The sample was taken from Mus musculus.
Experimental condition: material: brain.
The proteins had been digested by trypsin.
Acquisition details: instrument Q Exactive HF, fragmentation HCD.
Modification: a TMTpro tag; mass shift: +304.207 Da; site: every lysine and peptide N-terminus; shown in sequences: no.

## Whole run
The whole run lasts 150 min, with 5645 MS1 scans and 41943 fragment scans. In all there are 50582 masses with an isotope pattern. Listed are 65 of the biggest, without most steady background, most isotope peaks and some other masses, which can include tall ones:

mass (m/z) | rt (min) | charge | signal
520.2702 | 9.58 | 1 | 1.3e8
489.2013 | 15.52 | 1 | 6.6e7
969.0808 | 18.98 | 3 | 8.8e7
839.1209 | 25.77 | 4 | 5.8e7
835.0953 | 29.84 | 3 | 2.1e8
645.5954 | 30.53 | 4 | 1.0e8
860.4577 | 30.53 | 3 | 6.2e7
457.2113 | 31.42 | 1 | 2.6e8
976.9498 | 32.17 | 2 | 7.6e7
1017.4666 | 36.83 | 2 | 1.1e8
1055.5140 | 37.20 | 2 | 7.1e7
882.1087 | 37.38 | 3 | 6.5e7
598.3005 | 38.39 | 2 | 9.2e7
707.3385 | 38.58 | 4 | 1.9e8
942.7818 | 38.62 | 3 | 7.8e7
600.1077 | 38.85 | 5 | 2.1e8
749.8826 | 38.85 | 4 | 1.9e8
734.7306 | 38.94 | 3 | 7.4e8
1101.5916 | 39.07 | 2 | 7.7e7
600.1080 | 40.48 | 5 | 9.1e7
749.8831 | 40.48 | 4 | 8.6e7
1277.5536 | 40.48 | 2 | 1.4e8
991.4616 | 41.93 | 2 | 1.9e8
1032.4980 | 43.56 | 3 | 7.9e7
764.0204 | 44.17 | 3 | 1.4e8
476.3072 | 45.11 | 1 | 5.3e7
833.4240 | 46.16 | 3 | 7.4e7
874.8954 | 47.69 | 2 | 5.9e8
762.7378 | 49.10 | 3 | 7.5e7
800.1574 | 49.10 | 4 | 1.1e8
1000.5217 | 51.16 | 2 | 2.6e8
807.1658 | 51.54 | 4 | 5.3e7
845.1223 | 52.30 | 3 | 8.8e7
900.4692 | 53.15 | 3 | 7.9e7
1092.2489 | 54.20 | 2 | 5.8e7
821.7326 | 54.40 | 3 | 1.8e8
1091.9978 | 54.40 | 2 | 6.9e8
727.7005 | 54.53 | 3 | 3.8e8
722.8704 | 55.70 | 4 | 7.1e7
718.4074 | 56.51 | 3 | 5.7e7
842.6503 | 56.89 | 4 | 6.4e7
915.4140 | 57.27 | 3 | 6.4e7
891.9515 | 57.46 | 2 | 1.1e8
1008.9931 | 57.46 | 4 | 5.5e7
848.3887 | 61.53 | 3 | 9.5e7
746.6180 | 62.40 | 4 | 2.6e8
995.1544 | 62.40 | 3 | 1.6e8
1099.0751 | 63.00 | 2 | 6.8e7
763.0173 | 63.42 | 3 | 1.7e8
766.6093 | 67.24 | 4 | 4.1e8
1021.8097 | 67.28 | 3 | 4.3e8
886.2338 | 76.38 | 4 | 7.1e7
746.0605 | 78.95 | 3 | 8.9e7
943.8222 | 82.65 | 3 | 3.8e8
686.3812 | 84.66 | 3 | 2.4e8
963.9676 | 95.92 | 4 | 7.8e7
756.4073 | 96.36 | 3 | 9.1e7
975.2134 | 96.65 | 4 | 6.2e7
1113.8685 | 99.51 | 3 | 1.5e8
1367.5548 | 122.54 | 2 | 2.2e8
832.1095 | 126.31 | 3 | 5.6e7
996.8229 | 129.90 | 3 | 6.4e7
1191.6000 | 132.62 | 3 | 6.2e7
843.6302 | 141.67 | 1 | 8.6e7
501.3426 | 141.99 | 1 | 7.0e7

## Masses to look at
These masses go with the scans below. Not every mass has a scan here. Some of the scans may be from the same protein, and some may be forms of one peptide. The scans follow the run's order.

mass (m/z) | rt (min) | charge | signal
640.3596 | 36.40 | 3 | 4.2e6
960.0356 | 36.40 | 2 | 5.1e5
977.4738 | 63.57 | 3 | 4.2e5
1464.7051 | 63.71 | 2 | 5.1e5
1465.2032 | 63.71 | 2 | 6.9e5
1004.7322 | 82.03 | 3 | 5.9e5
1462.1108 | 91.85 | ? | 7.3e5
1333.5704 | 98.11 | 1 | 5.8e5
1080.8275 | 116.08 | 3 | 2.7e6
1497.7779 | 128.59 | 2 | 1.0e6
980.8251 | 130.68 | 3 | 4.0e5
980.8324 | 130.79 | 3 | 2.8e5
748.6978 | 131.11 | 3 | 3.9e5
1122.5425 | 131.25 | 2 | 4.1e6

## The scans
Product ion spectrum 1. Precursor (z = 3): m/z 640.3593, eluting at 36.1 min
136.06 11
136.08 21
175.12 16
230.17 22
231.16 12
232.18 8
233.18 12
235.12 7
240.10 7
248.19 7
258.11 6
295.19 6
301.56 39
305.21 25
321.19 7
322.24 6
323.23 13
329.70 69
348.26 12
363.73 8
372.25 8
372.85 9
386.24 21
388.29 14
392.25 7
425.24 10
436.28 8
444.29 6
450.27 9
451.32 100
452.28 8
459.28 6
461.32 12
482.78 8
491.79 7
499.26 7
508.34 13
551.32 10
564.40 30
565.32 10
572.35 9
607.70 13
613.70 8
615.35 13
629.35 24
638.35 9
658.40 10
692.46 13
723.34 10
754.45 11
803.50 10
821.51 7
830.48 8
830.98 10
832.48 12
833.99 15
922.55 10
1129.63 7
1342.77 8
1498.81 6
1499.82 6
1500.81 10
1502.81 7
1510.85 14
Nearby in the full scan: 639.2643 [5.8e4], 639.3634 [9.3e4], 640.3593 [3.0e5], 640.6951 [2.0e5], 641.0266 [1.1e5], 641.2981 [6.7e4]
Marked peaks:
451.32 → y1 +K
564.40 → y2 +I
692.46 → y3 +Q
821.51 → y4 +E
922.55 → y5 +T
461.32 → b1 +R
231.16 → b1^2
295.19 → b2^2 +Q
499.26 → b5^2 +S(ph)LQ
803.50 → y4-18
572.35 → b2-17
658.40 → b3-98
329.70 → b3-98^2
386.24 → b4-98^2
450.27 → b5-98^2
1129.63 → b7-98
565.32 → b7-98^2
629.35 → b8-98^2
607.70 → precursor-98^3
240.10 → internal EQ-18
258.11 → internal EQ
305.21 → whole tag
Possible identities:
1. RQS(ph)LQTEQIK: very strong

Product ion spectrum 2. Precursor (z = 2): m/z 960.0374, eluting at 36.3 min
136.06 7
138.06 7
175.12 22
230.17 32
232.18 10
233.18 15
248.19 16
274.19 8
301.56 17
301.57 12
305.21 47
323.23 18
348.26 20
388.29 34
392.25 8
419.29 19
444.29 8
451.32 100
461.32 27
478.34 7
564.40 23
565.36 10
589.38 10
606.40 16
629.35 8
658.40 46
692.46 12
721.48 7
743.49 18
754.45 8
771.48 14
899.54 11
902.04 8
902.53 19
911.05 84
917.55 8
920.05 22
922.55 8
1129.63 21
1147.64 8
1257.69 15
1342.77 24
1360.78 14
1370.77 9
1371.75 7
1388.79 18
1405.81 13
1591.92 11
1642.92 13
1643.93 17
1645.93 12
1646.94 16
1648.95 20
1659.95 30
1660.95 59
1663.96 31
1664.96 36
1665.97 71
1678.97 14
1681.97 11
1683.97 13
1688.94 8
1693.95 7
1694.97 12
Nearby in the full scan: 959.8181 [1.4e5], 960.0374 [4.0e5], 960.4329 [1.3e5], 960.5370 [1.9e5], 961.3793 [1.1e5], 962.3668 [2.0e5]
Same neutral mass as scan 1, at another charge and at about the same time. Shared peaks include that scan's b1, y1, y2, y3 and y5.
Marked peaks:
451.32 → y1 +K
564.40 → y2 +I
692.46 → y3 +Q
922.55 → y5 +TE
461.32 → b1 +R
589.38 → b2 +Q
1360.78 → y9-98
658.40 → b3-98
771.48 → b4-98
899.54 → b5-98
1129.63 → b7-98
1257.69 → b8-98
629.35 → b8-98^2
1370.77 → b9-98
911.05 → precursor-98^2
305.21 → whole tag
Possible identities:
1. RQS(ph)LQTEQIK: strong
2. RQSLQT(ph)EQIK: very weak
Localization is not certain.

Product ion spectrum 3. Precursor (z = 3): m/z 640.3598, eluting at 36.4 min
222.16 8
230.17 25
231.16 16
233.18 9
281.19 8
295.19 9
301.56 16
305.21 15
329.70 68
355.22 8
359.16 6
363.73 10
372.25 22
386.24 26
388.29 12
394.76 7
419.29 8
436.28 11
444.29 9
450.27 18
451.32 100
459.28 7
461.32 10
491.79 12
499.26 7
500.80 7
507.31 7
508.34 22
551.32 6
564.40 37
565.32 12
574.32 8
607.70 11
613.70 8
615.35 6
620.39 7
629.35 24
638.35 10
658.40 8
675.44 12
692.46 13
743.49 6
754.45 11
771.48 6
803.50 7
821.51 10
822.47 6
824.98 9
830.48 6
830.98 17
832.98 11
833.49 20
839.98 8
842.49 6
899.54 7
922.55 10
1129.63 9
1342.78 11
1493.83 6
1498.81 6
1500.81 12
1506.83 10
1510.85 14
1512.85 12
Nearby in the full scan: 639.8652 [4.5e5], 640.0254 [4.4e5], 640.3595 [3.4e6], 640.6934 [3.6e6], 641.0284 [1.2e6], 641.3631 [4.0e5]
Same precursor as scan 1 and at about the same time. The peaks in common include scan 1's b1^2, b2^2, b5^2, y1, y2, y3, y4 and y5.
Marked peaks:
451.32 → y1 +K
564.40 → y2 +I
692.46 → y3 +Q
821.51 → y4 +E
922.55 → y5 +T
461.32 → b1 +R
231.16 → b1^2
295.19 → b2^2 +Q
499.26 → b5^2 +S(ph)LQ
675.44 → y3-17
803.50 → y4-18
658.40 → b3-98
329.70 → b3-98^2
771.48 → b4-98
386.24 → b4-98^2
899.54 → b5-98
450.27 → b5-98^2
500.80 → b6-98^2
1129.63 → b7-98
565.32 → b7-98^2
629.35 → b8-98^2
607.70 → precursor-98^3
359.16 → internal QTE
305.21 → whole tag
Possible identities:
1. RQS(ph)LQTEQIK: very strong

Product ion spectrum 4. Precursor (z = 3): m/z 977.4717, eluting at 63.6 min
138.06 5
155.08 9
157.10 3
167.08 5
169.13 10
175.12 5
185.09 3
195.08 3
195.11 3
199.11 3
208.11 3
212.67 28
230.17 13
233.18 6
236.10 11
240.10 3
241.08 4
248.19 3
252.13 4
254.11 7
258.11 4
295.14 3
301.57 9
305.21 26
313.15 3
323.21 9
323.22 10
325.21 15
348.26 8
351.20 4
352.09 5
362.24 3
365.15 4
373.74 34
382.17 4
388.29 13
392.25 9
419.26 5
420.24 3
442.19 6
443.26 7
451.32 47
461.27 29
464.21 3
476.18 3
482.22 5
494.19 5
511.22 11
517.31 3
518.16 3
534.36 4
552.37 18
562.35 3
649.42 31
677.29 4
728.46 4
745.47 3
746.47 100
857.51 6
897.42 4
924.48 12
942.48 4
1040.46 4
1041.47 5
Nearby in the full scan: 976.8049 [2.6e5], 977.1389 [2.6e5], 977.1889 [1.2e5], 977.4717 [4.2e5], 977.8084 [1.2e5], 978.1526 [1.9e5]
Marked peaks:
451.32 → y1 +K
552.37 → y2 +T
649.42 → y3 +P
325.21 → y3^2
746.47 → y4 +P
373.74 → y4^2
392.25 → b1 +S
1040.46 → b7
534.36 → y2-18
728.46 → y4-18
857.51 → y5-18
461.27 → b2-98
942.48 → b7-98
155.08 → internal PG
157.10 → internal PS-28
167.08 → internal PS-18
185.09 → internal PS
195.11 → internal PP
199.11 → internal PT
240.10 → internal QE-18
252.13 → internal PGP
258.11 → internal QE
295.14 → internal PSQ-18
313.15 → internal PSQ
351.20 → internal PGPV
352.09 → internal PSS(ph)
442.19 → internal PSQE
482.22 → internal PPATD
305.21 → whole tag
1041.47 → b7 isotope
Possible identities:
1. SS(ph)PPATDPGPVPSS(ph)PSQEPPTK selected as M+2: weak
2. SS(ph)PPATDPGPVPSSPS(ph)QEPPTK selected as M+2: very weak
3. SS(ph)PPATDPGPVPS(ph)SPSQEPPTK selected as M+2: very weak
4. SSPPAT(ph)DPGPVPSS(ph)PSQEPPTK selected as M+2: very weak
Localization is not certain.

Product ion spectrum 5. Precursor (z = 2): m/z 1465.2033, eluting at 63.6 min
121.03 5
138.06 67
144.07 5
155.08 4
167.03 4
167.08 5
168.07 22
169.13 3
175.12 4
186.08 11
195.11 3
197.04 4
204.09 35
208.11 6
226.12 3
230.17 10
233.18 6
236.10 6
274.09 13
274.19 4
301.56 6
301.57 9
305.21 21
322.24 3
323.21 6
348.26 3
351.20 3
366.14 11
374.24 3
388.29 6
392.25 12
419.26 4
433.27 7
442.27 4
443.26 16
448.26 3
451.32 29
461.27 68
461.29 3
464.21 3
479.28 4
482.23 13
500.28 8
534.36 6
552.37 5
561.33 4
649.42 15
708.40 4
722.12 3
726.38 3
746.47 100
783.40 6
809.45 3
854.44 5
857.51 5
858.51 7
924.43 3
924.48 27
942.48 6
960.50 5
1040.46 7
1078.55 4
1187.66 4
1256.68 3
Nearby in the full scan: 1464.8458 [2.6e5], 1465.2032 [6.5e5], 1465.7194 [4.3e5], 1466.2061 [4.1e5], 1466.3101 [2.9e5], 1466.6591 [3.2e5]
Marked peaks:
451.32 → y1 +K
552.37 → y2 +T
649.42 → y3 +P
746.47 → y4 +P
1187.66 → y8
392.25 → b1 +S
479.28 → b2 +S
1040.46 → b7
534.36 → y2-18
857.51 → y5-18
1256.68 → y9-98
461.27 → b2-18
942.48 → b7-98
351.20 → internal PGPV
448.26 → internal PGPVP
305.21 → whole tag
858.51 → y5-18 isotope
Possible identities:
1. SSPPAT(ph)DPGPVPSS(ph)PSQEPPTK selected as M+1: weak
2. SSPPATDPGPVPS(ph)S(ph)PSQEPPTK selected as M+1: very weak
3. SS(ph)PPATDPGPVPSS(ph)PSQEPPTK selected as M+1: very weak
4. SSPPAT(ph)DPGPVPS(ph)SPSQEPPTK selected as M+1: very weak
Localization is not certain.

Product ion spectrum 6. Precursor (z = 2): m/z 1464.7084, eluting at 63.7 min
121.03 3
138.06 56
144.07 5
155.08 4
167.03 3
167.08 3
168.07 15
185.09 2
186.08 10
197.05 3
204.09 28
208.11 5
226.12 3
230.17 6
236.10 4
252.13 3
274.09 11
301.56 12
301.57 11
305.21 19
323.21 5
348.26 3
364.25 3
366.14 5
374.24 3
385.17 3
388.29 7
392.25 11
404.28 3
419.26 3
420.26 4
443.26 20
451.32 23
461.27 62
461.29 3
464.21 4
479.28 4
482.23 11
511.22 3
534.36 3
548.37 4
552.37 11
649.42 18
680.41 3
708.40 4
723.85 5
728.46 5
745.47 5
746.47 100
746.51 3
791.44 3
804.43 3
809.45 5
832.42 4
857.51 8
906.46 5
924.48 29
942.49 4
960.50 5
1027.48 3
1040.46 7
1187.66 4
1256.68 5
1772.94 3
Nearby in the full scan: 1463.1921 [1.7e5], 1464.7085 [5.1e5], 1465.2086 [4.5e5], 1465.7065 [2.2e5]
Marked peaks:
451.32 → y1 +K
552.37 → y2 +T
649.42 → y3 +P
746.47 → y4 +P
1187.66 → y8
392.25 → b1 +S
479.28 → b2 +S
1040.46 → b7
534.36 → y2-18
728.46 → y4-18
857.51 → y5-18
1256.68 → y9-98
461.27 → b2-18
942.49 → b7-98
364.25 → a1
155.08 → internal PG
167.08 → internal SP-18
185.09 → internal SP
252.13 → internal PGP
305.21 → whole tag
Possible identities:
1. SSPPAT(ph)DPGPVPSS(ph)PSQEPPTK: weak
2. SS(ph)PPATDPGPVPSS(ph)PSQEPPTK: very weak
3. SSPPATDPGPVPS(ph)S(ph)PSQEPPTK: very weak
Localization is not certain.

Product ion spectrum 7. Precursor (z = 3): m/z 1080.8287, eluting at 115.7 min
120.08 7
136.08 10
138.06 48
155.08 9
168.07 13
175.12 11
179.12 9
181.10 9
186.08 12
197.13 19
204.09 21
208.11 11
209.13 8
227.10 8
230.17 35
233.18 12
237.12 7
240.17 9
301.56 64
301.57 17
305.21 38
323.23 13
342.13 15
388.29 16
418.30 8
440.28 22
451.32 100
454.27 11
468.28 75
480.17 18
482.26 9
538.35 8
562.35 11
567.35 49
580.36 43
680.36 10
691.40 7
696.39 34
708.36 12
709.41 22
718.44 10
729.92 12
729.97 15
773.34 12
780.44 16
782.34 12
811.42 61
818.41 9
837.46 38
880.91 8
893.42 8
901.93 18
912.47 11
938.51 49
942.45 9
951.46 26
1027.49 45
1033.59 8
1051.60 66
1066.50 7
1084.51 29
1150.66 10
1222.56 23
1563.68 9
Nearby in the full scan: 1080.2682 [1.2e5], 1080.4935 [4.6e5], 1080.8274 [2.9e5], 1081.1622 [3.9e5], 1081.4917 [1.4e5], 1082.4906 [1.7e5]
Marked peaks:
451.32 → y1 +K
580.36 → y2 +E
709.41 → y3 +E
780.44 → y4 +A
837.46 → y5 +G
938.51 → y6 +T
1051.60 → y7 +L
1150.66 → y8 +V
468.28 → b1 +Y
567.35 → b2 +V
696.39 → b3 +E
811.42 → b4 +D
912.47 → b5 +T
1027.49 → b6 +D
1084.51 → b7 +G
562.35 → y2-18
691.40 → y3-18
1033.59 → y7-18
1066.50 → b7-18
440.28 → a1
227.10 → internal PE
342.13 → internal PED
136.08 → imm(Y)
305.21 → whole tag
Possible identities:
1. YVEDTDGS(ph)S(ph)PEDLM(ox)AVLTGAEEK: strong

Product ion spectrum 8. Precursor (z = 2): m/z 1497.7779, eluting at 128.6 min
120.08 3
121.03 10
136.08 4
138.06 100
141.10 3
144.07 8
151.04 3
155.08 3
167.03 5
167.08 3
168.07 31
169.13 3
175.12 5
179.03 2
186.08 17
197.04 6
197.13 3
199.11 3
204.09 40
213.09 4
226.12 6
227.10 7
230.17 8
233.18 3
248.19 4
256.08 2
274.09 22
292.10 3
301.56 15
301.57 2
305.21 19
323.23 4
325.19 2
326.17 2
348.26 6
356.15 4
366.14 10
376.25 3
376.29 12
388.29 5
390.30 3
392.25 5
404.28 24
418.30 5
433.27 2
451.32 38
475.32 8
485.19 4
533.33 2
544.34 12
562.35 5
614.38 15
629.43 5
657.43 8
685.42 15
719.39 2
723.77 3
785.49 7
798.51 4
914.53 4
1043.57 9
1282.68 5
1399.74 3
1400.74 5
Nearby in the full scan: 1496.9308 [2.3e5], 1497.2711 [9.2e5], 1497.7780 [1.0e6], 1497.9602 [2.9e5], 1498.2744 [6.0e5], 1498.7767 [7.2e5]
Marked peaks:
451.32 → y1 +K
614.38 → y2 +Y
685.42 → y3 +A
798.51 → y4 +I
1282.68 → y8
404.28 → b1 +V
475.32 → b2 +A
544.34 → b3-98
657.43 → b4-98
785.49 → b5-98
914.53 → b6-98
1043.57 → b7-98
1399.74 → b10-98
376.29 → a1
356.15 → internal PEE
485.19 → internal PEEE
136.08 → imm(Y)
305.21 → whole tag
1400.74 → b10-98 isotope
Possible identities:
1. VAS(ph)LQEELQDITPEEEIAYK selected as M+1: strong

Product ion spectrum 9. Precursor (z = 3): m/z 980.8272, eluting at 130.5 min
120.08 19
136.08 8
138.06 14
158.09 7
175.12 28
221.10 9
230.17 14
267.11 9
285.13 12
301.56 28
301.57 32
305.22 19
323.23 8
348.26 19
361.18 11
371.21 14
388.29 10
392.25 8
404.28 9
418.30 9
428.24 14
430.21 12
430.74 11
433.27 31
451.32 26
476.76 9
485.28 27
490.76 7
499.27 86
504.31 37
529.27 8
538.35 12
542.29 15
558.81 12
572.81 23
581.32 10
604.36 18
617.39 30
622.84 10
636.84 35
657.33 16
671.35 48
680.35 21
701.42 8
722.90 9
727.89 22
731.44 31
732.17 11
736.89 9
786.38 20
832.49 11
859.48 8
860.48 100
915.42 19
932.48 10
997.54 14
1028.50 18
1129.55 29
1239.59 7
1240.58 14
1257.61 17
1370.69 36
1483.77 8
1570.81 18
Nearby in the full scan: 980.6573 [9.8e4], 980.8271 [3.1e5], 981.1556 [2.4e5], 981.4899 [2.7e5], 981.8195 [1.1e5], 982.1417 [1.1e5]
Marked peaks:
175.12 → y1 +R
361.18 → y3 +GE
433.27 → b1 +Q
504.31 → b2 +A
617.39 → b3 +L
731.44 → b4 +N
860.48 → b5 +E
997.54 → b6 +H
499.27 → b6^2
572.81 → b7^2 +F
636.84 → b8^2 +Q
680.35 → b9^2 +S
736.89 → b10^2 +I
158.09 → y1-17
430.21 → y4-98
529.27 → y5-98
657.33 → y6-98
786.38 → y7-98
915.42 → y8-98
1028.50 → y9-98
1129.55 → y10-98
1257.61 → y11-98
1370.69 → y12-98
1483.77 → y13-98
1570.81 → y14-98
490.76 → b6-17^2
671.35 → b9-18^2
727.89 → b10-18^2
832.49 → a5
267.11 → internal EH
285.13 → internal HF
120.08 → imm(F)
305.22 → whole tag
Possible identities:
1. QALNEHFQSILQTLEEQVS(ph)GER: strong

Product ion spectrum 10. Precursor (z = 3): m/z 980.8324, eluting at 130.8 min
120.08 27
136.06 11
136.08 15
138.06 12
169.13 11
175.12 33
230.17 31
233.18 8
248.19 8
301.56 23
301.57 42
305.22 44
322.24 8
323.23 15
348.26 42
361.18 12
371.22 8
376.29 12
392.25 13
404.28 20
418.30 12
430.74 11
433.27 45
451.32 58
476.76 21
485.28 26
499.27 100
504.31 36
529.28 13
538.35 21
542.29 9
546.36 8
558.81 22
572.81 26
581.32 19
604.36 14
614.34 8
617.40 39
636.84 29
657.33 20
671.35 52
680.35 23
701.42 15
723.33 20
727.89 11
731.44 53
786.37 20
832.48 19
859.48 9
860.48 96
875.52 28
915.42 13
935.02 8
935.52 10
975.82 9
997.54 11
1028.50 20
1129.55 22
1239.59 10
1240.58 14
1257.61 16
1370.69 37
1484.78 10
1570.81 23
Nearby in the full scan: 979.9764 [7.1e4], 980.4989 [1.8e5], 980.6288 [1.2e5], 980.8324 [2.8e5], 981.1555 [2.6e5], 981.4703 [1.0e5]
The same precursor as scan 9 and at about the same time. Shared peaks include that scan's b5, b6, b6^2, b7^2, b8^2, b9^2, y1 and y3.
Marked peaks:
175.12 → y1 +R
361.18 → y3 +GE
433.27 → b1 +Q
504.31 → b2 +A
617.40 → b3 +L
731.44 → b4 +N
860.48 → b5 +E
997.54 → b6 +H
499.27 → b6^2
572.81 → b7^2 +F
636.84 → b8^2 +Q
680.35 → b9^2 +S
529.28 → y5-98
657.33 → y6-98
786.37 → y7-98
915.42 → y8-98
1028.50 → y9-98
1129.55 → y10-98
1257.61 → y11-98
1370.69 → y12-98
1570.81 → y14-98
671.35 → b9-18^2
727.89 → b10-18^2
832.48 → a5
120.08 → imm(F)
305.22 → whole tag
Possible identities:
1. QALNEHFQSILQTLEEQVS(ph)GER: strong

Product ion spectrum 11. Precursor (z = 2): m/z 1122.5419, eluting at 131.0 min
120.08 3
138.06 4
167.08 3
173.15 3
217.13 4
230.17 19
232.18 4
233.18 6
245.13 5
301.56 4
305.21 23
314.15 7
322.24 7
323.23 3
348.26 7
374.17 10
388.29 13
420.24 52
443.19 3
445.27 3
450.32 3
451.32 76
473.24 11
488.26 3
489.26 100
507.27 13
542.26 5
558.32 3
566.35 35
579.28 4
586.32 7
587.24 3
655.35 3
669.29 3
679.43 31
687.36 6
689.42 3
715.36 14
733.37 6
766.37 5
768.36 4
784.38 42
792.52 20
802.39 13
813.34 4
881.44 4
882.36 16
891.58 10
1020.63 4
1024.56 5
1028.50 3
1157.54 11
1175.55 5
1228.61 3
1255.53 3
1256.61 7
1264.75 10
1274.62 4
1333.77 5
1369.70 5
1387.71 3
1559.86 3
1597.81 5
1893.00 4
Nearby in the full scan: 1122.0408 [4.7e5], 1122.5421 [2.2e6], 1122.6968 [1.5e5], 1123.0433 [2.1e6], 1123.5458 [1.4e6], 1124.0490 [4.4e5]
Marked peaks:
451.32 → y1 +K
566.35 → y2 +D
679.43 → y3 +I
792.52 → y4 +I
891.58 → y5 +V
1020.63 → y6 +E
1264.75 → y8 +PF
420.24 → b1 +D
587.24 → b2 +S(ph)
813.34 → b4 +PE
1333.77 → y9-98
1559.86 → y11-98
489.26 → b2-98
586.32 → b3-98
715.36 → b4-98
882.36 → b5-98
1255.53 → b8-98
217.13 → internal PF-28
245.13 → internal PF
374.17 → internal PFE
473.24 → internal PFEV
120.08 → imm(F)
305.21 → whole tag
Possible identities:
1. DS(ph)PES(ph)PFEVIIDK: very strong

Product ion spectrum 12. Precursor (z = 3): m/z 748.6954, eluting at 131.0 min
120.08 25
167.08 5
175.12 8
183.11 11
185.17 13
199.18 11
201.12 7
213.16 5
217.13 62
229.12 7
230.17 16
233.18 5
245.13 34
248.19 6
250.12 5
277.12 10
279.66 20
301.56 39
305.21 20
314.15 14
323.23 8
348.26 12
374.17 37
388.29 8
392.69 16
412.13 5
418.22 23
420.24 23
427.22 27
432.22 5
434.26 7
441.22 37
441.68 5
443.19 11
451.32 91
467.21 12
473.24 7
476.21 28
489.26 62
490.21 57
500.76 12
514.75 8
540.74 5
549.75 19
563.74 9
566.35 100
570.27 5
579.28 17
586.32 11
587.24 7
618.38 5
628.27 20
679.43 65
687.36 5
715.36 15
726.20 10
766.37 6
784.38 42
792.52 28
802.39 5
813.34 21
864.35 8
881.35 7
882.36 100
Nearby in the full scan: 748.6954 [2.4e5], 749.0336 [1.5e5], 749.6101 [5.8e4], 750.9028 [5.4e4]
Same neutral mass as scan 11, at another charge and at about the same time. Recurring here: scan 11's b1, b2, b4, y1, y2, y3 and y4.
Marked peaks:
451.32 → y1 +K
566.35 → y2 +D
679.43 → y3 +I
792.52 → y4 +I
420.24 → b1 +D
587.24 → b2 +S(ph)
813.34 → b4 +PE
489.26 → b2-98
586.32 → b3-98
715.36 → b4-98
882.36 → b5-98
185.17 → internal VI-28
201.12 → internal EV-28
213.16 → internal VI
217.13 → internal PF-28
229.12 → internal EV
245.13 → internal PF
277.12 → internal FE
374.17 → internal PFE
412.13 → internal S(ph)PF
473.24 → internal PFEV
120.08 → imm(F)
305.21 → whole tag
Possible identities:
1. DS(ph)PES(ph)PFEVIIDK: very strong

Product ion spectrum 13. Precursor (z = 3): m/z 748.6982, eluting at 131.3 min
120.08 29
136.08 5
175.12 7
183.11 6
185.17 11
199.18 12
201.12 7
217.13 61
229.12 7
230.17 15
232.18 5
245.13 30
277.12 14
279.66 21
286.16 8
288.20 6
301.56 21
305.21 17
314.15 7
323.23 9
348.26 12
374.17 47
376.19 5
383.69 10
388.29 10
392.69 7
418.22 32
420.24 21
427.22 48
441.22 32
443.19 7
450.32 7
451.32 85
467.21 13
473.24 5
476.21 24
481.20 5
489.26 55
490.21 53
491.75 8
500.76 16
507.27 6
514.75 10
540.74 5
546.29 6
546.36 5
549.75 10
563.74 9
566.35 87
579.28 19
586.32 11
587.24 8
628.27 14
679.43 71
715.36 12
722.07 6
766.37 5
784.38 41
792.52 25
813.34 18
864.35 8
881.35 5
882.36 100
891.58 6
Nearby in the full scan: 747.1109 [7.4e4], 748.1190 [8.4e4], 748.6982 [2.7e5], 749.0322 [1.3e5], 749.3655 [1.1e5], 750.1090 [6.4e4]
Same neutral mass as scan 11, in a different charge state and at about the same time. Recurring here: that scan's b1, b2, b4, y1, y2, y3, y4 and y5.
Marked peaks:
451.32 → y1 +K
566.35 → y2 +D
679.43 → y3 +I
792.52 → y4 +I
891.58 → y5 +V
420.24 → b1 +D
587.24 → b2 +S(ph)
813.34 → b4 +PE
489.26 → b2-98
586.32 → b3-98
715.36 → b4-98
882.36 → b5-98
201.12 → internal EV-28
217.13 → internal PF-28
229.12 → internal EV
245.13 → internal PF
277.12 → internal FE
374.17 → internal PFE
376.19 → internal FEV
473.24 → internal PFEV
120.08 → imm(F)
305.21 → whole tag
Possible identities:
1. DS(ph)PES(ph)PFEVIIDK: very strong

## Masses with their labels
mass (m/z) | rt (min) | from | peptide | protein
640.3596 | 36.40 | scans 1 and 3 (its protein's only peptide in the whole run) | RQS(ph)LQTEQIK | Ankrd34b (rests on one peptide)
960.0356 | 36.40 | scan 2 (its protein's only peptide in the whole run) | RQS(ph)LQTEQIK (site uncertain) | Ankrd34b (rests on one peptide)
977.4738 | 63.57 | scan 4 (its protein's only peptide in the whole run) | SS(ph)PPATDPGPVPSS(ph)PSQEPPTK selected as M+2 (site uncertain) | Ubxn1 (rests on one peptide)
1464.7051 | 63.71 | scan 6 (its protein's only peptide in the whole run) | SSPPAT(ph)DPGPVPSS(ph)PSQEPPTK (only a guess) | Ubxn1, if the peptide is right (rests on one peptide)
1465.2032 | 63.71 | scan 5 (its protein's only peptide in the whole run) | SSPPAT(ph)DPGPVPSS(ph)PSQEPPTK selected as M+1 (site uncertain) | Ubxn1 (rests on one peptide)
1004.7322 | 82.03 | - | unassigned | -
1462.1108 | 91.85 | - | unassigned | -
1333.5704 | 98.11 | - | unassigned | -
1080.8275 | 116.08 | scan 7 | YVEDTDGS(ph)S(ph)PEDLM(ox)AVLTGAEEK | Rtn3
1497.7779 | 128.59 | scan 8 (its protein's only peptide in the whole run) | VAS(ph)LQEELQDITPEEEIAYK selected as M+1 | Ankrd34b (rests on one peptide)
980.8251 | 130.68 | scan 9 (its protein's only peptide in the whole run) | QALNEHFQSILQTLEEQVS(ph)GER | Aplp1 (rests on one peptide)
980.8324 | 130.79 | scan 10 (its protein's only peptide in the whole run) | QALNEHFQSILQTLEEQVS(ph)GER | Aplp1 (rests on one peptide)
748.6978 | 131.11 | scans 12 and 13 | DS(ph)PES(ph)PFEVIIDK | Rtn3
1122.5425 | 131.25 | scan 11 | DS(ph)PES(ph)PFEVIIDK | Rtn3

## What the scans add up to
- Scans 1, 2, 3 and 8: 2 peptides of Ankyrin repeat domain-containing protein 34B (Ankrd34b, Q3UUF8). These scans cover residues 258-277 and 494-503 of its 508 residues.
- Scans 7, 11, 12 and 13: 2 peptides of Reticulon-3 (Rtn3, Q9ES97). These scans cover residues 229-241 and 589-611 of its 964 residues.